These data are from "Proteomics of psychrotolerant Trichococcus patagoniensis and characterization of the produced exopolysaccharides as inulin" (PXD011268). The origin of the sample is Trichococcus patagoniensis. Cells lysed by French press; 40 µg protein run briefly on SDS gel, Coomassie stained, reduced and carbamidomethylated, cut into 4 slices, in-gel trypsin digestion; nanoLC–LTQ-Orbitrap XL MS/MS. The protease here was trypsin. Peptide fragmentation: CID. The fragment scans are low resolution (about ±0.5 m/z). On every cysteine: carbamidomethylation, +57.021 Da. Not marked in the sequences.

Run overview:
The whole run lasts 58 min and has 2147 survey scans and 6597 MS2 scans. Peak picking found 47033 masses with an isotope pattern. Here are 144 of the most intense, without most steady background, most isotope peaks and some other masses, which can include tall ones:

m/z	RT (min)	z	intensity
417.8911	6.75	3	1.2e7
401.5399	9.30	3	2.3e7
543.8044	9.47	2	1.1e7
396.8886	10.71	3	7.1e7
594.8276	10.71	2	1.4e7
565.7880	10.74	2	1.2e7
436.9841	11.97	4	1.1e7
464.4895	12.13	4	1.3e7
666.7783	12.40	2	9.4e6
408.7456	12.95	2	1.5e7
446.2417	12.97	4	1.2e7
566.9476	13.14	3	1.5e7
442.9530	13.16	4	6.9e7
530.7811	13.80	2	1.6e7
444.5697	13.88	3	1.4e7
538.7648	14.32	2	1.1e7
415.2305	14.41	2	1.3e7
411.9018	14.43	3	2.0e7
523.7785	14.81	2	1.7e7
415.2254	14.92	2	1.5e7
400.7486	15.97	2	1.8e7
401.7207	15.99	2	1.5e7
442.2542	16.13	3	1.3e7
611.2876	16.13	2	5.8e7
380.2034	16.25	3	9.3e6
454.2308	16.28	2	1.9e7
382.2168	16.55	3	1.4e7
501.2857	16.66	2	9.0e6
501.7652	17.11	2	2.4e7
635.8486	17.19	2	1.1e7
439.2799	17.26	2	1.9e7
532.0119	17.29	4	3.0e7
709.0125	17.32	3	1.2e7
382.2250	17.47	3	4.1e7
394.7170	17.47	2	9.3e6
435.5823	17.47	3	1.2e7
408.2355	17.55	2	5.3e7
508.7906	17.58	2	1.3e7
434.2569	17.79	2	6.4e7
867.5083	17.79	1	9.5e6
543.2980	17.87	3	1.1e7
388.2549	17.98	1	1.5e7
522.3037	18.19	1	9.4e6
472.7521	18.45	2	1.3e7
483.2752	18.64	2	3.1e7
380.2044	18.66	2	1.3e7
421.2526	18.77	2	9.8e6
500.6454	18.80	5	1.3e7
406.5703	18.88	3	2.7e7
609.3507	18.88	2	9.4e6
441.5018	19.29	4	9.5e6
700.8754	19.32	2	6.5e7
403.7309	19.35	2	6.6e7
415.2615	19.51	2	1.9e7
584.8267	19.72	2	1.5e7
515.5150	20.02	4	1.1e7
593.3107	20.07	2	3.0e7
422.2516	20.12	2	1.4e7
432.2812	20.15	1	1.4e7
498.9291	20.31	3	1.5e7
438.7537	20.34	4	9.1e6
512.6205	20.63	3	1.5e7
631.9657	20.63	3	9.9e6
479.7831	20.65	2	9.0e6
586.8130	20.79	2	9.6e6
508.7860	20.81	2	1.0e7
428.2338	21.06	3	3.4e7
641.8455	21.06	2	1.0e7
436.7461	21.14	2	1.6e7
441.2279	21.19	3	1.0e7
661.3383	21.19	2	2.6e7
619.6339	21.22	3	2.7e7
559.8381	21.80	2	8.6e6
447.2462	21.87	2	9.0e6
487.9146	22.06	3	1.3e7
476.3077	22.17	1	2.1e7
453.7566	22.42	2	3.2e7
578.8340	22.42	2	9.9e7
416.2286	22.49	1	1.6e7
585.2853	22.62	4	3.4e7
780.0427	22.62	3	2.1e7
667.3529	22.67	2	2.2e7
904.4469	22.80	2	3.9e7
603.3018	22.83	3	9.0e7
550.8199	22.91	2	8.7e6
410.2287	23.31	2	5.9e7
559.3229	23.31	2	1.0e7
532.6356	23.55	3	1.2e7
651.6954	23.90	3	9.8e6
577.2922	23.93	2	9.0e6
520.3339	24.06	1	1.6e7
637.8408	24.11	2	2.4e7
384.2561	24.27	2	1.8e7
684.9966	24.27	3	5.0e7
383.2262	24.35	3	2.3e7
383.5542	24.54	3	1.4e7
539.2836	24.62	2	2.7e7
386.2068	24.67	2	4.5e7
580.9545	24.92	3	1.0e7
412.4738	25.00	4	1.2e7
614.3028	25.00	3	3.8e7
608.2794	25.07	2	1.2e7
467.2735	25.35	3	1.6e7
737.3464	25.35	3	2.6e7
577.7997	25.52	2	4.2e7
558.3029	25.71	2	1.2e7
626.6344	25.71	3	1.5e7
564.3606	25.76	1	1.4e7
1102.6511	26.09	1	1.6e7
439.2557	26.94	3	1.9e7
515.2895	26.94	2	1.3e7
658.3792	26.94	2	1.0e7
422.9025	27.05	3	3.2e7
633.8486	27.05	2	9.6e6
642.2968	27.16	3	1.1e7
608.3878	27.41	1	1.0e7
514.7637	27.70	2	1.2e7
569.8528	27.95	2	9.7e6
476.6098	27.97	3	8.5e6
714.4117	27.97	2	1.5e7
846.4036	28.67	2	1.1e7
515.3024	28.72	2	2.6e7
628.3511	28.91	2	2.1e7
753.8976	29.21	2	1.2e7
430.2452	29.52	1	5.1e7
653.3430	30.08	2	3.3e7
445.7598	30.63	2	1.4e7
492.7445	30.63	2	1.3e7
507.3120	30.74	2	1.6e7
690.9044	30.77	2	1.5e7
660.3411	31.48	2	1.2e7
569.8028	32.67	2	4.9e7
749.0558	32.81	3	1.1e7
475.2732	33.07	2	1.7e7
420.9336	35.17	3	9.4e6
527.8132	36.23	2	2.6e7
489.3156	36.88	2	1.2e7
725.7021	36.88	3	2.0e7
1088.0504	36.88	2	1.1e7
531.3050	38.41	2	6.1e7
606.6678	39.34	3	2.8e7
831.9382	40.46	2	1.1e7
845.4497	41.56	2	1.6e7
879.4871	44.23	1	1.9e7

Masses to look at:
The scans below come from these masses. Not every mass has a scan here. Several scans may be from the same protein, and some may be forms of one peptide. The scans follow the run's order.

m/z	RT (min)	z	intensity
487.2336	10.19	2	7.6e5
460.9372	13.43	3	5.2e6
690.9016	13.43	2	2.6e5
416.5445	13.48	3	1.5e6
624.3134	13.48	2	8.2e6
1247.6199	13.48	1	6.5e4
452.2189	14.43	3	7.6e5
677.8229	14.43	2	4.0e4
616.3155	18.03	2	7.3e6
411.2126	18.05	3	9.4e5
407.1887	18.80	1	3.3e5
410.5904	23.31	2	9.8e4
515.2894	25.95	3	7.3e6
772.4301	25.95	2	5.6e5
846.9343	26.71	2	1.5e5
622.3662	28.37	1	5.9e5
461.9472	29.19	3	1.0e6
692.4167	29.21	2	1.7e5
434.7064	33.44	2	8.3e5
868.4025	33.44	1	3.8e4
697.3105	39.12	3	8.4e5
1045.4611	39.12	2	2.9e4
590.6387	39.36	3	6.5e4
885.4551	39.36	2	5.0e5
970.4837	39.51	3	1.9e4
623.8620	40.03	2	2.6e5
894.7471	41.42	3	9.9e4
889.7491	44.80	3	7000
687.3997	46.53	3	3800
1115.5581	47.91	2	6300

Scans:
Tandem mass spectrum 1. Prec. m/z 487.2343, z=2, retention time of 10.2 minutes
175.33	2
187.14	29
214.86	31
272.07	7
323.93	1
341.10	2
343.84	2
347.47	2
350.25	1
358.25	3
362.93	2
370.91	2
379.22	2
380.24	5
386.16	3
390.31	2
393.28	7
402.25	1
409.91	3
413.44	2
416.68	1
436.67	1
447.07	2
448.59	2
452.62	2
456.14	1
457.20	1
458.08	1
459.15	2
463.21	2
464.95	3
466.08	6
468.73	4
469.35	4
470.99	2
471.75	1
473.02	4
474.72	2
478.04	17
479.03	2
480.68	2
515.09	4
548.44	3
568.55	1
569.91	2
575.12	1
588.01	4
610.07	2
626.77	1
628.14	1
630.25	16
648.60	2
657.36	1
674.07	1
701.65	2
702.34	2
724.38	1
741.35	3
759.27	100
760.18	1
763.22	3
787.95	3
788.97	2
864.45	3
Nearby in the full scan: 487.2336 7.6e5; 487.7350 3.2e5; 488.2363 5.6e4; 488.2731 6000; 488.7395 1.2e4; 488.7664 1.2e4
Annotated peaks:
* 272.07 = y2+ +PR
* 386.16 = y3+ +N
* 515.09 = y4+ +E
* 630.25 = y5+ +D
* 759.27 = y6+ +E
* 380.24 = y6++
* 214.86 = b2+ +TI
* 459.15 = b4+ +ED
* 588.01 = b5+ +E
* 702.34 = b6+ +N
* 741.35 = y6-H2O+
* 187.14 = a2+
* 478.04 = precursor-H2O++
* 760.18 = y6+ 13C
Best candidate: TIEDENPR
Confidence: 99%
Alternatives: none
Protein: Phosphoserine phosphatase (C8U37_11423, A0A2T5IHH9)

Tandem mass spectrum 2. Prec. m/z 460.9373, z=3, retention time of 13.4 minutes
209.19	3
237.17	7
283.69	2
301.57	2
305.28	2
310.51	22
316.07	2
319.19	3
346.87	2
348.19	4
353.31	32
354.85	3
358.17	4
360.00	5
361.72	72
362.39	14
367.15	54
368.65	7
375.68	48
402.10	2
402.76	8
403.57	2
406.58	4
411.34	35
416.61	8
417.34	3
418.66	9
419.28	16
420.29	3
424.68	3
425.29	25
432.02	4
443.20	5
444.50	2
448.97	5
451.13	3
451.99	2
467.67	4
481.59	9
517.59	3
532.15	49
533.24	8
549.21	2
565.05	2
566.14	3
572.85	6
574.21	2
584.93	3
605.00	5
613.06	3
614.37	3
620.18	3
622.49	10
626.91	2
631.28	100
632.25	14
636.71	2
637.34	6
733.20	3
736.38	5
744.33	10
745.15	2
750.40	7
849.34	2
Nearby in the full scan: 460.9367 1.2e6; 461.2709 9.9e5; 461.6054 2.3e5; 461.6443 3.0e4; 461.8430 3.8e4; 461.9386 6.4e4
Annotated peaks:
* 419.28 = y4+
* 532.15 = y5+ +L
* 631.28 = y6+ +V
* 744.33 = y7+ +I
* 572.85 = y11++
* 622.49 = y12++ +V
* 237.17 = b2+ +HV
* 637.34 = b6+
* 319.19 = b6++
* 750.40 = b7+ +I
* 375.68 = b7++
* 849.34 = b8+ +V
* 425.29 = b8++
* 481.59 = b9++ +L
* 209.19 = a2+
* 310.51 = b6-H2O++ or b6-NH3++
* 416.61 = b8-H2O++ or b8-NH3++
* 420.29 = y4+ 13C
* 533.24 = y5+ 13C
* 632.25 = y6+ 13C
* 745.15 = y7+ 13C
Best candidate: HVKSNAIVLANSK
Confidence: 99%
Alternatives: none
Protein: Bifunctional purine biosynthesis protein PurH (purH, A0A2T5III6)

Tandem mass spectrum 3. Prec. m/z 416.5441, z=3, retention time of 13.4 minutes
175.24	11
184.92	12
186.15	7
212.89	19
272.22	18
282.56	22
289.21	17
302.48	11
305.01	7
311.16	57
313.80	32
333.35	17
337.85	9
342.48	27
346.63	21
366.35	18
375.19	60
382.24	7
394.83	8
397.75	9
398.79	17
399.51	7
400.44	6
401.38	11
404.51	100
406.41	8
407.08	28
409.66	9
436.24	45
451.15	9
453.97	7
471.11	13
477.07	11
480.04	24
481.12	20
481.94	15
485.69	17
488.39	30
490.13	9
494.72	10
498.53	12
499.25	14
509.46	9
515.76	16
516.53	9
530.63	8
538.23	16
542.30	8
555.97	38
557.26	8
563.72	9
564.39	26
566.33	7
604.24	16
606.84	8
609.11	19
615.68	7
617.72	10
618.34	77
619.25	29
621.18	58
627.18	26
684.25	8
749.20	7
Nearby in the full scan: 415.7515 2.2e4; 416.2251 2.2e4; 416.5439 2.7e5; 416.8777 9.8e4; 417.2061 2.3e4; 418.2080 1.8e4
Annotated peaks:
* 289.21 = y2+ +NR
* 436.24 = y3+ +M[Oxidation]
* 621.18 = y5+ +GQ
* 346.63 = y6++ +A
* 749.20 = y7+ +G
* 375.19 = y7++
* 499.25 = b5+
* 627.18 = b7+ +GA
* 313.80 = b7++
* 684.25 = b8+ +G
* 305.01 = b7-H2O++
* 311.16 = y5++ or b3-H2O+
Best candidate: QTVGIGAGQM[Oxidation]NR
Confidence: 99%
Alternatives: none
Protein: Bifunctional purine biosynthesis protein PurH (purH, A0A2T5III6)

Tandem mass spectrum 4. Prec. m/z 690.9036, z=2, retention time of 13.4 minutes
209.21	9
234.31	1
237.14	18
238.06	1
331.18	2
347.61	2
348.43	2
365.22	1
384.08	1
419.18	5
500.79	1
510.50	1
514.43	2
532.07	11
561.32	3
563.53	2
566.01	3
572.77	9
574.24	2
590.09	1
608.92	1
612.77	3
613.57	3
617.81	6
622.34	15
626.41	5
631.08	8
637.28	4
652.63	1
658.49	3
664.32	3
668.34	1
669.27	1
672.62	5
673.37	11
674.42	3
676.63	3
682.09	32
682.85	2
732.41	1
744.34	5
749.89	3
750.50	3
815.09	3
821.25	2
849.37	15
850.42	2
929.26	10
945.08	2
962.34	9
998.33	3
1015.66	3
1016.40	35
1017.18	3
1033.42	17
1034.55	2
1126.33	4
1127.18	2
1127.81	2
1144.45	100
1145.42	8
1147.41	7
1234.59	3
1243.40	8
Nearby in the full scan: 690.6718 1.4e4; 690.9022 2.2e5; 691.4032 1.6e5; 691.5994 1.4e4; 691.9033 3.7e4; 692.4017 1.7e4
The same neutral mass as scan 2, in a different charge state and at about the same time. Recurring here: that scan's b6+, b8+, y4+, y5+, y6+, y7+, y11++ and y12++.
Annotated peaks:
* 419.18 = y4+
* 532.07 = y5+ +L
* 631.08 = y6+ +V
* 744.34 = y7+ +I
* 929.26 = y9+ +NA
* 1016.40 = y10+ +S
* 1144.45 = y11+ +K
* 572.77 = y11++
* 1243.40 = y12+ +V
* 622.34 = y12++
* 237.14 = b2+ +HV
* 566.01 = b5+ +KSN
* 637.28 = b6+ +A
* 849.37 = b8+ +IV
* 962.34 = b9+ +L
* 1033.42 = b10+ +A
* 1147.41 = b11+ +N
* 1234.59 = b12+ +S
* 998.33 = y10-H2O+
* 1126.33 = y11-H2O+
* 682.09 = precursor-H2O++
* 850.42 = b8+ 13C
* 1034.55 = b10+ 13C
* 1127.18 = y11-H2O+ 13C
* 1145.42 = y11+ 13C
Best candidate: HVKSNAIVLANSK
Confidence: 99%
Alternatives: none
Protein: Bifunctional purine biosynthesis protein PurH (purH, A0A2T5III6)

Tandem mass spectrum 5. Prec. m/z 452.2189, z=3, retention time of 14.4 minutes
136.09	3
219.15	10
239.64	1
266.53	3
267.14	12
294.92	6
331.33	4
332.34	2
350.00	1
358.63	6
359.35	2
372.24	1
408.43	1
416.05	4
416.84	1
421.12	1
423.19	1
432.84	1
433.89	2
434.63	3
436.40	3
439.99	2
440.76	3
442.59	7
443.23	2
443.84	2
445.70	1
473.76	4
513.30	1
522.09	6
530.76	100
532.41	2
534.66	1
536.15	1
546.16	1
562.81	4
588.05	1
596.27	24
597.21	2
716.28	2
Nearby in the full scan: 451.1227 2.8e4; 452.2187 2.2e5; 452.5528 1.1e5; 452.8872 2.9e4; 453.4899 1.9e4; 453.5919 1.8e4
Annotated peaks:
* 358.63 = y6++
* 416.05 = y7++ +D
* 473.76 = y8++ +D
* 530.76 = y9++ +N
* 596.27 = y10++ +M
* 294.92 = b2+ +YM
* 434.63 = b7++
* 267.14 = a2+
Best candidate: YMNDDTQKLAR
Confidence: 99%
Alternatives: none
Protein: Phosphoserine phosphatase (C8U37_11423, A0A2T5IHH9)

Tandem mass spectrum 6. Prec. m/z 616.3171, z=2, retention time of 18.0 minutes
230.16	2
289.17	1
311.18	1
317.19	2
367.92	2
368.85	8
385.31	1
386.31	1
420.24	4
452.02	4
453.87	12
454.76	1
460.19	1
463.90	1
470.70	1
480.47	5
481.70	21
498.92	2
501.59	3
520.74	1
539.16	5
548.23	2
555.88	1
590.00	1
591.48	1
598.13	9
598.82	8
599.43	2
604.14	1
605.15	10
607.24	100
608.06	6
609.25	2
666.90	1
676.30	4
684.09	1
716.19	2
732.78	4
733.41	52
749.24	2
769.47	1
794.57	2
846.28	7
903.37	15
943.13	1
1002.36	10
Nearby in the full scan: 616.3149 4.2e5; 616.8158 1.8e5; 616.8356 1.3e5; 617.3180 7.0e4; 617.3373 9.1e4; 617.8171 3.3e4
Against scan 3, the neutral mass is about 15.99 Da lighter. Moved by the same mass: that scan's y3+ to 420.24, y5+ to 605.15, y7+ to 733.41.
Annotated peaks:
* 420.24 = y3+ +MNR
* 548.23 = y4+ +Q
* 605.15 = y5+ +G
* 676.30 = y6+ +A
* 733.41 = y7+ +G
* 846.28 = y8+ +I
* 903.37 = y9+ +G
* 452.02 = y9++
* 1002.36 = y10+ +V
* 501.59 = y10++
* 716.19 = y7-NH3+
* 539.16 = b6-NH3+
* 599.43 = a7+
* 607.24 = precursor-H2O++
Best candidate: QTVGIGAGQMNR
Confidence: 99%
Alternatives: none
Protein: Bifunctional purine biosynthesis protein PurH (purH, A0A2T5III6)

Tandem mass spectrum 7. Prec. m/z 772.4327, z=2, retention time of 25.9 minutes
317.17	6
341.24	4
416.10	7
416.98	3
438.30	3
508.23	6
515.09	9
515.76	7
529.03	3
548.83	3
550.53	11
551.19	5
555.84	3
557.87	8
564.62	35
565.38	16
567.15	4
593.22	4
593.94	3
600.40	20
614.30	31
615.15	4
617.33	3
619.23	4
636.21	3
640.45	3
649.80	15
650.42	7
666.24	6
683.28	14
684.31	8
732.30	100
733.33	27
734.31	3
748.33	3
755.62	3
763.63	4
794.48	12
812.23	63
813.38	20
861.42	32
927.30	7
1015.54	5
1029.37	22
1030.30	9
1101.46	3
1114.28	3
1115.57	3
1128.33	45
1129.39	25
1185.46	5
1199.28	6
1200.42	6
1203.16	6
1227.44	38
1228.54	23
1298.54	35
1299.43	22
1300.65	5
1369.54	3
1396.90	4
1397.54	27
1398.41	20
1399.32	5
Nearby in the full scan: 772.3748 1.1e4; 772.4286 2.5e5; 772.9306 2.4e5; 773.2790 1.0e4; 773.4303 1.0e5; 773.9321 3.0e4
Annotated peaks:
* 317.17 = y3+ +AVK
* 416.10 = y4+ +V
* 515.09 = y5+ +V
* 683.28 = y7+ +PA
* 812.23 = y8+ +E
* 927.30 = y9+ +D
* 341.24 = b3+ +IAR
* 617.33 = b5+ +EF
* 732.30 = b6+ +D
* 861.42 = b7+ +E
* 1029.37 = b9+ +PA
* 1128.33 = b10+ +V
* 564.62 = b10++
* 1227.44 = b11+ +V
* 614.30 = b11++
* 1298.54 = b12+ +A
* 649.80 = b12++
* 1397.54 = b13+ +V
* 666.24 = y7-NH3+
* 1185.46 = y11-H2O+
* 1369.54 = a13+
* 416.98 = y4+ 13C
* 684.31 = y7+ 13C
* 733.33 = b6+ 13C
* 813.38 = y8+ 13C
* 1030.30 = b9+ 13C
* 1129.39 = b10+ 13C
* 1228.54 = b11+ 13C
* 1299.43 = b12+ 13C
* 1398.41 = b13+ 13C
Best candidate: IAREFDEPAVVAVK
Confidence: 99%
Alternatives: none
Protein: Bifunctional purine biosynthesis protein PurH (purH, A0A2T5III6)

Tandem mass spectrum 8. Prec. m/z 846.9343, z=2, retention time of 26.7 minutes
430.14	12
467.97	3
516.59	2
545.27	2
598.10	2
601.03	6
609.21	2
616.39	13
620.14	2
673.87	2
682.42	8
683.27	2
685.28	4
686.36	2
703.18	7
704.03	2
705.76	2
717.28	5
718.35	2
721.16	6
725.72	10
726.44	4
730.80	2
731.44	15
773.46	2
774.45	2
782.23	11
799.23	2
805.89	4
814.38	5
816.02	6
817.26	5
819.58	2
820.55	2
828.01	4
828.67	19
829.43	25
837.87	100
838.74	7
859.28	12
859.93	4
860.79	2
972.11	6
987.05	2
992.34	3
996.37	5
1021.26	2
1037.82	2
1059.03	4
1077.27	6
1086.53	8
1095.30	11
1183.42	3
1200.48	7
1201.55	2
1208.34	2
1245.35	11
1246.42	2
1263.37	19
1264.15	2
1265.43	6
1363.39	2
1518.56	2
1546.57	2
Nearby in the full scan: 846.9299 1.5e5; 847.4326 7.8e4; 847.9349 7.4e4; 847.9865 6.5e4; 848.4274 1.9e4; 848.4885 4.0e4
Annotated peaks:
* 430.14 = y4+
* 545.27 = y5+ +D
* 616.39 = y6+ +A
* 731.44 = y7+ +D
* 859.28 = y8+ +K
* 1086.53 = y10+ +NI
* 1200.48 = y11+ +N
* 682.42 = y12++ +Y
* 725.72 = y13++ +S
* 782.23 = y14++ +L
* 721.16 = b6+
* 1077.27 = b9+ +IKD
* 1263.37 = b11+ +AD
* 1518.56 = b14+ +AAI
* 598.10 = y6-H2O+
* 1183.42 = y11-NH3+
* 703.18 = b6-H2O+
* 1245.35 = b11-H2O+
* 837.87 = precursor-H2O++
* 1201.55 = y11+ 13C
Best candidate: ELSYNNIKDADAAIR
Confidence: 99%
Alternatives: none
Protein: Bifunctional purine biosynthesis protein PurH (purH, A0A2T5III6)

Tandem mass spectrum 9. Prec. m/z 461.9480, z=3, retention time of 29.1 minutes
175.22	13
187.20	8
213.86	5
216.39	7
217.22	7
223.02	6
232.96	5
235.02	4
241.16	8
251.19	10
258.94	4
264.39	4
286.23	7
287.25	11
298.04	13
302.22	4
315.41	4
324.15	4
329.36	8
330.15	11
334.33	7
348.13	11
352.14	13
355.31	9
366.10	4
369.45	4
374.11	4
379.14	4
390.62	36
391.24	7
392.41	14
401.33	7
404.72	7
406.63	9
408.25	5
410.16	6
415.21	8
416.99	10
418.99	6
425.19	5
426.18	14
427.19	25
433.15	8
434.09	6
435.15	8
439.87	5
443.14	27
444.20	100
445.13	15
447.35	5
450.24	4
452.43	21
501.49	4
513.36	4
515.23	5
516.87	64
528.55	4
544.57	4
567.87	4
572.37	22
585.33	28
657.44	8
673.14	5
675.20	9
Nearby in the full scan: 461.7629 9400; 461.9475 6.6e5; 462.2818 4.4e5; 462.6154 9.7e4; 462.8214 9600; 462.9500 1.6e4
Annotated peaks:
* 175.22 = y1+ +R
* 515.23 = y5+
* 572.37 = y6+ +G
* 355.31 = y7++ +H
* 516.87 = y10++ +PLI
* 585.33 = y11++ +H
* 390.62 = y11+++
* 352.14 = b3+ +TLH
* 675.20 = b6+ +PLI
* 406.63 = b7++ +H
* 657.44 = b6-H2O+
* 329.36 = b6-H2O++
* 324.15 = a3+
Best candidate: TLHPLIHGGLLGR
Confidence: 99%
Alternatives: none
Protein: Bifunctional purine biosynthesis protein PurH (purH, A0A2T5III6)

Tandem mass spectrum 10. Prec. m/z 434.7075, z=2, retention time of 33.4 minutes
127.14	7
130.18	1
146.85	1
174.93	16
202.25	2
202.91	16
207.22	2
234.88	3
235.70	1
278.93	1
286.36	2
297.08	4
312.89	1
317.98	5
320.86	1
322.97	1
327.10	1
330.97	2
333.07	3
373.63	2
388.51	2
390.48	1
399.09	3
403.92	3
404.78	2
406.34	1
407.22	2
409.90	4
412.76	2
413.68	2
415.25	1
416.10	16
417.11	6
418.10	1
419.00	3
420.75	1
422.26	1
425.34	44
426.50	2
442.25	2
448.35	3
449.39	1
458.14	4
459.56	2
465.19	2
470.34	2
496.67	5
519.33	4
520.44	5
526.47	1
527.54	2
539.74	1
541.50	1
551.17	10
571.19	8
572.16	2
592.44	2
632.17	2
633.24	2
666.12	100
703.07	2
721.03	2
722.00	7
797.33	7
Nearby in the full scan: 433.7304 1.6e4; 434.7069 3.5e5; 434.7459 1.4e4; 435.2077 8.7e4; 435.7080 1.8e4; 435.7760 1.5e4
Annotated peaks:
* 333.07 = y2+ +WK
* 403.92 = y3+ +A
* 551.17 = y4+ +F
* 666.12 = y5+ +D
* 797.33 = y6+ +M
* 399.09 = y6++
* 202.91 = b2+ +AM
* 317.98 = b3+ +D
* 722.00 = b6+ +FAW
* 174.93 = a2+
* 425.34 = precursor-H2O++
Best candidate: AMDFAWK
Confidence: 99%
Alternatives: none
Protein: Bifunctional purine biosynthesis protein PurH (purH, A0A2T5III6)

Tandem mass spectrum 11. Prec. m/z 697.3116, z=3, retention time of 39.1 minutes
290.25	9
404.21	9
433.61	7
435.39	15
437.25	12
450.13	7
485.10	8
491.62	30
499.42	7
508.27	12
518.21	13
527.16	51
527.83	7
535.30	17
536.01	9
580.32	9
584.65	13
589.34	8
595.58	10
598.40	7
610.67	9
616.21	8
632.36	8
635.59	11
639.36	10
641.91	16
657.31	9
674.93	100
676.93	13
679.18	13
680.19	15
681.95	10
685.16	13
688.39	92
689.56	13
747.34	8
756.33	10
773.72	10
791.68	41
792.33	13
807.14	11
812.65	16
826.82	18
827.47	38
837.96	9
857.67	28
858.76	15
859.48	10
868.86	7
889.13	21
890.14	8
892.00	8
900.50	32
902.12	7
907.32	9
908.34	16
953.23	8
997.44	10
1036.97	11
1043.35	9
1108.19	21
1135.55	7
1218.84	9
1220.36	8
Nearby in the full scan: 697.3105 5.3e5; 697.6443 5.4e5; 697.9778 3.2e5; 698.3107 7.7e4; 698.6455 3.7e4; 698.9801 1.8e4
Annotated peaks:
* 437.25 = y3+ +FDR
* 508.27 = y4+ +A
* 404.21 = y7++ +IDA
* 435.39 = b8++
* 491.62 = b9++ +I
* 527.16 = b10++ +A
* 584.65 = b11++ +D
* 756.33 = b14++ +DID
* 791.68 = b15++ +A
* 827.47 = b16++ +A
* 900.50 = b17++ +F
* 518.21 = b10-H2O++
* 747.34 = b14-H2O++
* 892.00 = b17-H2O++
* 290.25 = y2+ or y5++
Best candidate: HM[Oxidation]NPCGVGIADDIDAAFDR
Confidence: 99%
Alternatives: none
Protein: Bifunctional purine biosynthesis protein PurH (purH, A0A2T5III6)

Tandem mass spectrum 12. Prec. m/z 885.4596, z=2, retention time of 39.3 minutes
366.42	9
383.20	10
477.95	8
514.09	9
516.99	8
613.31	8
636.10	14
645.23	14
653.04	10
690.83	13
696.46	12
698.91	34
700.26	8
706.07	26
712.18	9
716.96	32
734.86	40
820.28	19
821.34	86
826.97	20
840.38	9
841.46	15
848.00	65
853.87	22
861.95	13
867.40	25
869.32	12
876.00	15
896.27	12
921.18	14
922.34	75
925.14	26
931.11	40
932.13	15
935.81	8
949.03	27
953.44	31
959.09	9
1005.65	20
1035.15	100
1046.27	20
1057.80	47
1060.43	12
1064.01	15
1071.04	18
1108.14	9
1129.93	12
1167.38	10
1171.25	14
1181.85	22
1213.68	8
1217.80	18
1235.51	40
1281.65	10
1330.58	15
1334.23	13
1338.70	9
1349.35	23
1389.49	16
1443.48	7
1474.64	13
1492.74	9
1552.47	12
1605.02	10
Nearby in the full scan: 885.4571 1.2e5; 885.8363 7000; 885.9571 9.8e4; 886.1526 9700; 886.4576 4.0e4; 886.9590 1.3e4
Annotated peaks:
* 706.07 = y6+
* 821.34 = y7+ +D
* 922.34 = y8+ +T
* 1035.15 = y9+ +L
* 1235.51 = y11+ +TV
* 1492.74 = y14+ +ASV
* 636.10 = b6+
* 848.00 = b8+ +VL
* 1389.49 = b13+
* 1552.47 = b14+ +Y
* 477.95 = y4-H2O+
* 1474.64 = y14-H2O+
* 516.99 = b5-H2O+
* 716.96 = b7-H2O+
* 1046.27 = b10-H2O+
Best candidate: NYASVTVLTDPIDYAK
Confidence: 99%
Alternatives: none
Protein: Bifunctional purine biosynthesis protein PurH (purH, A0A2T5III6)

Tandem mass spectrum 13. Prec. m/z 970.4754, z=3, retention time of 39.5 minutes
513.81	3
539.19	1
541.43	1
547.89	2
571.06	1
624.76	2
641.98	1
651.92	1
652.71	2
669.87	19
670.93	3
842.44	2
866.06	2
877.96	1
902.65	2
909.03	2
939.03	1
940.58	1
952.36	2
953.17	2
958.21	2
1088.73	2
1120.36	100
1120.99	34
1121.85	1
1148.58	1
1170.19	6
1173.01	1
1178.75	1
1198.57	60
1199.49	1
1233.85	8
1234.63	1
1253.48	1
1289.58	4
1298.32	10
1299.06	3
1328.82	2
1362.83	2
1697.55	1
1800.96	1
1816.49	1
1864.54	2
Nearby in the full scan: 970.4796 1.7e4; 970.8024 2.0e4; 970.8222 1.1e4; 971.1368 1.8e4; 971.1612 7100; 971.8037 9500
Annotated peaks:
* 1298.32 = y11+
* 1120.36 = y20++
* 1170.19 = y21++ +V
* 1198.57 = y22++ +G
* 1233.85 = y23++ +A
* 1299.06 = y24++ +E
* 513.81 = b5+
* 669.87 = b7+ +GV
* 1289.58 = y24-H2O++
* 670.93 = b7+ 13C
Best candidate: ALEEAGVPTISVEDVTGFPEM[Oxidation]M[Oxidation]DGRVK
Confidence: 90%
Alternatives: none
Protein: Bifunctional purine biosynthesis protein PurH (purH, A0A2T5III6)

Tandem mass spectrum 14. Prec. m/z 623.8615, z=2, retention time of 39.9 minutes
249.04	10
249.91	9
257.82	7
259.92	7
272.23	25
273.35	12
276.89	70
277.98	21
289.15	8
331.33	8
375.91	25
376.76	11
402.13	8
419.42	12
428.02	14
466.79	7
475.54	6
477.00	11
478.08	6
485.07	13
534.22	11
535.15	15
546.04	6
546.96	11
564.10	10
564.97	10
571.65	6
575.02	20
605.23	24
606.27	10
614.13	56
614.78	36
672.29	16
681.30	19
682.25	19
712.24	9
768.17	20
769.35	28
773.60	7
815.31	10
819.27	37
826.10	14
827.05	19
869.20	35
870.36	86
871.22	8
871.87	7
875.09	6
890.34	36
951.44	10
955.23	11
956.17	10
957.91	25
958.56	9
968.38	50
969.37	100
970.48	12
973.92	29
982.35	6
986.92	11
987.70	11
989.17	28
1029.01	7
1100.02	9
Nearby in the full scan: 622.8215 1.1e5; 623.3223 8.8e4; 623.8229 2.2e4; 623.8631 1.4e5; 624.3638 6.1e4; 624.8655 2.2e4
Annotated peaks:
* 289.15 = y3+ +AAK
* 402.13 = y4+ +L
* 672.29 = y7+ +AQA
* 819.27 = y8+ +F
* 890.34 = y9+ +A
* 989.17 = y10+ +V
* 257.82 = b3+ +TGV
* 428.02 = b5+ +VA
* 575.02 = b6+ +F
* 614.78 = precursor-H2O++
Best candidate: TGVVAFAQALAAK
Confidence: 95%
Alternatives: none
Protein: Bifunctional purine biosynthesis protein PurH (purH, A0A2T5III6)

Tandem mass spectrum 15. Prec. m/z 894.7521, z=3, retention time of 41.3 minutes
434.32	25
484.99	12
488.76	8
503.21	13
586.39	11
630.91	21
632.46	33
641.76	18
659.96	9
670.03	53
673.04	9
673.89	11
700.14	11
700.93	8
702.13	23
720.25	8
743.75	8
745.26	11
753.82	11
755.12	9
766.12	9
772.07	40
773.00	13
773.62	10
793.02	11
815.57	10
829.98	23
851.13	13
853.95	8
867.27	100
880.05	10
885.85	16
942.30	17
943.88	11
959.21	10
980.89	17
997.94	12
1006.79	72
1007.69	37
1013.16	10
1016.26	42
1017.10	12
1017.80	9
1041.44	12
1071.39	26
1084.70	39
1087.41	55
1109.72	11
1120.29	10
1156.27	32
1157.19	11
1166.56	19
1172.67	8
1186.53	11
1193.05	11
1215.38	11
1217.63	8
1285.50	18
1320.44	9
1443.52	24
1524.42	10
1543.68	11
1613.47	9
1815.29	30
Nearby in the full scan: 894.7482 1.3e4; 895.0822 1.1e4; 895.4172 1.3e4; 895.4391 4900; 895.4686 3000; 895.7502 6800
Against scan 13, this peptide measures about 227.17 Da lighter. Recurring here: that scan's b7+. Shifted by that mass, divided by the ion's charge: scan 13's y11+ to 1071.39 (y9+ here), y20++ to 1006.79 (y18++ here), y22++ to 1084.70 (y20++ here), y23++ to 1120.29 (y21++ here).
Annotated peaks:
* 867.27 = y7+
* 434.32 = y7++
* 1071.39 = y9+ +GF
* 1172.67 = y10+ +T
* 1006.79 = y18++
* 1084.70 = y20++ +GV
* 1120.29 = y21++ +A
* 670.03 = b7+
* 997.94 = y18-H2O++
Best candidate: ALEEAGVPTISVEDVTGFPEM[Oxidation]M[Oxidation]DGR
Confidence: 90%
Alternatives: none
Protein: Bifunctional purine biosynthesis protein PurH (purH, A0A2T5III6)

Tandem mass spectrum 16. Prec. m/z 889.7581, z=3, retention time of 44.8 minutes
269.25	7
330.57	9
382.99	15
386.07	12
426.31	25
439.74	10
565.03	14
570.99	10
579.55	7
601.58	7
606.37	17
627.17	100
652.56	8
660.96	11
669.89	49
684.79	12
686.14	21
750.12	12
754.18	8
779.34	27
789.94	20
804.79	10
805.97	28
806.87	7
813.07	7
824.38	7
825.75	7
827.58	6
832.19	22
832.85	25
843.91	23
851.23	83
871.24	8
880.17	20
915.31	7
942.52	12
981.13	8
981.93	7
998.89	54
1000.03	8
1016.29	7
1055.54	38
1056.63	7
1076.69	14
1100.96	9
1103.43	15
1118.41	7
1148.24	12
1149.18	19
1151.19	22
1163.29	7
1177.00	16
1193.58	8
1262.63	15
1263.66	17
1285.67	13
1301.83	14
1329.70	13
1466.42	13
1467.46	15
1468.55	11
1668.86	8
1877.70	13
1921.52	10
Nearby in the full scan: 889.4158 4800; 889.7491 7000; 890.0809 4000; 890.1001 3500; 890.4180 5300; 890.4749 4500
Annotated peaks:
* 754.18 = y6+
* 851.23 = y7+ +P
* 426.31 = y7++
* 1055.54 = y9+ +GF
* 686.14 = y12++ +DVT
* 750.12 = y13++ +E
* 998.89 = y18++
* 1177.00 = y22++
* 1668.86 = b17+
* 1056.63 = y9+ 13C
Best candidate: ALEEAGVPTISVEDVTGFPEM[Oxidation]MDGR via the M+1 peak
Confidence: 45%
Alternatives: ALEEAGVPTISVEDVTGFPEMM[Oxidation]DGR via the M+1 peak (45%)
The peaks do not settle the modification site.
Protein: Bifunctional purine biosynthesis protein PurH (purH, A0A2T5III6)

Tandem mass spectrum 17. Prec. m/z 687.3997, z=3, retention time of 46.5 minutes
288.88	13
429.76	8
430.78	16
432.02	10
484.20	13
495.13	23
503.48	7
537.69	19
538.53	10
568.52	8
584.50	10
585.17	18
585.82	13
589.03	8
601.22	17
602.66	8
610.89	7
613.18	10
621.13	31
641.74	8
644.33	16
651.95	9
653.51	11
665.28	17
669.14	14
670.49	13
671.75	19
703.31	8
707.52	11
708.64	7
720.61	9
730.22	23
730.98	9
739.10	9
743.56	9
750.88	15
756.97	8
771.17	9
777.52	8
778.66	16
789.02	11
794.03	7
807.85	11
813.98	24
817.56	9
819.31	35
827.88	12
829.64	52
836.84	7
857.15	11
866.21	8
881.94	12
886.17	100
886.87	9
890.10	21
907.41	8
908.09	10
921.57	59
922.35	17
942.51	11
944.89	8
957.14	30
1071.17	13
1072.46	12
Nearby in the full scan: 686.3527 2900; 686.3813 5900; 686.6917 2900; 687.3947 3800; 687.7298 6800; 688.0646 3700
Relative to scan 14, the neutral mass is about 813.47 Da heavier. The peaks in common include that scan's y3+, y8+ and y9+.
Annotated peaks:
* 288.88 = y3+ +AAK
* 601.22 = y6+ +QAL
* 819.31 = y8+ +FA
* 890.10 = y9+ +A
* 495.13 = y10++ +V
* 789.02 = y16++
* 881.94 = y18++ +SV
* 484.20 = b5+
* 585.82 = b12++
* 621.13 = b13++ +A
* 730.22 = b15++ +FA
* 794.03 = b16++ +Q
* 829.64 = b17++ +A
* 886.17 = b18++ +L
* 921.57 = b19++ +A
* 957.14 = b20++ +A
Best candidate: ALISVSDKTGVVAFAQALAAK
Confidence: 99%
Alternatives: none
Protein: Bifunctional purine biosynthesis protein PurH (purH, A0A2T5III6)

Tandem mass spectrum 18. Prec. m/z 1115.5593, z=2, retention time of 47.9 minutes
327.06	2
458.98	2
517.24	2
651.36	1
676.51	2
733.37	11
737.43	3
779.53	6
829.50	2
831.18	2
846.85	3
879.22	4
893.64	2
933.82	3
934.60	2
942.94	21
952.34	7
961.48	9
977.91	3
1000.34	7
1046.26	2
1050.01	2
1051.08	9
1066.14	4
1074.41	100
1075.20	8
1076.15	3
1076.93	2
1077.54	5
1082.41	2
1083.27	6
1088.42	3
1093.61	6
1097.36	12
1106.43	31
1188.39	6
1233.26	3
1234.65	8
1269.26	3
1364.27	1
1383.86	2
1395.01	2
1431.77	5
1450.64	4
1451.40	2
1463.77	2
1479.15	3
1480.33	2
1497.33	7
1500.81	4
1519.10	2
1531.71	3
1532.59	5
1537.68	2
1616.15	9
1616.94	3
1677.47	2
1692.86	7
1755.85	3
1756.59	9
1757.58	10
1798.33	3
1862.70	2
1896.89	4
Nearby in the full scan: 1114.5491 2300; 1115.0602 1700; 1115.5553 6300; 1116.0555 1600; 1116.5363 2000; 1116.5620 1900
Annotated peaks:
* 733.37 = y7+
* 961.48 = y9+ +DI
* 1074.41 = y10+ +I
* 1188.39 = y11+ +N
* 1537.68 = b15-NH3+
* 942.94 = y18-H2O++ or y18-NH3++
* 1106.43 = precursor-H2O++
Best candidate: NDVTLADAIENIDIGGPSM[Oxidation]LR
Confidence: 90%
Alternatives: none
Protein: Bifunctional purine biosynthesis protein PurH (purH, A0A2T5III6)

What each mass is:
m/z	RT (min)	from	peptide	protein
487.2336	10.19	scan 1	TIEDENPR	Phosphoserine phosphatase (A0A2T5IHH9)
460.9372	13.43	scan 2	HVKSNAIVLANSK	purH
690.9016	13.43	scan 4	HVKSNAIVLANSK	purH
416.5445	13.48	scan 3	QTVGIGAGQM[Oxidation]NR	purH
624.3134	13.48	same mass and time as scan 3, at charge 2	QTVGIGAGQM[Oxidation]NR	purH
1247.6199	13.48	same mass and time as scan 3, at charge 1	QTVGIGAGQM[Oxidation]NR	purH
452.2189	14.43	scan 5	YMNDDTQKLAR	Phosphoserine phosphatase (A0A2T5IHH9)
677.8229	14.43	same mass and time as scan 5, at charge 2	YMNDDTQKLAR	Phosphoserine phosphatase (A0A2T5IHH9)
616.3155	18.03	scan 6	QTVGIGAGQMNR	purH
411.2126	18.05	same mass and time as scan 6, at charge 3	QTVGIGAGQMNR	purH
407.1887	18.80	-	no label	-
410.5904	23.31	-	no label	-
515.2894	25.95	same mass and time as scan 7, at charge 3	IAREFDEPAVVAVK	purH
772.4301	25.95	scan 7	IAREFDEPAVVAVK	purH
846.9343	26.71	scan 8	ELSYNNIKDADAAIR	purH
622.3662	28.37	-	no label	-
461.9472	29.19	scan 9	TLHPLIHGGLLGR	purH
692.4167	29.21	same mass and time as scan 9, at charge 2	TLHPLIHGGLLGR	purH
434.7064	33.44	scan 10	AMDFAWK	purH
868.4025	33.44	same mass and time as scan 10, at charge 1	AMDFAWK	purH
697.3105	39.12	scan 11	HM[Oxidation]NPCGVGIADDIDAAFDR	purH
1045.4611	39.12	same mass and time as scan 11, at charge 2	HM[Oxidation]NPCGVGIADDIDAAFDR	purH
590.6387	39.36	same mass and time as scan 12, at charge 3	NYASVTVLTDPIDYAK	purH
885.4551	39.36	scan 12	NYASVTVLTDPIDYAK	purH
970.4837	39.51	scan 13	ALEEAGVPTISVEDVTGFPEM[Oxidation]M[Oxidation]DGRVK	purH
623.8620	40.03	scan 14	TGVVAFAQALAAK	purH
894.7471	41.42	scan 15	ALEEAGVPTISVEDVTGFPEM[Oxidation]M[Oxidation]DGR	purH
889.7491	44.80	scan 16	ALEEAGVPTISVEDVTGFPEM[Oxidation]MDGR via the M+1 peak (site uncertain)	purH
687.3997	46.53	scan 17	ALISVSDKTGVVAFAQALAAK	purH
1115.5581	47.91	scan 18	NDVTLADAIENIDIGGPSM[Oxidation]LR	purH

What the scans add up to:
- Scans 1 and 5: 2 peptides of Phosphoserine phosphatase (C8U37_11423, A0A2T5IHH9). These scans cover residues 350-360 and 365-372 of its 405 residues.
- Scans 2, 3, 4, 6, 7, 8, 9, 10, 11, 12, 13, 14, 15, 16, 17 and 18: 13 peptides of Bifunctional purine biosynthesis protein PurH (purH, A0A2T5III6). These scans cover residues 4-24, 37-76, 111-131, 136-151, 244-291, 401-407 and 411-435 of its 513 residues.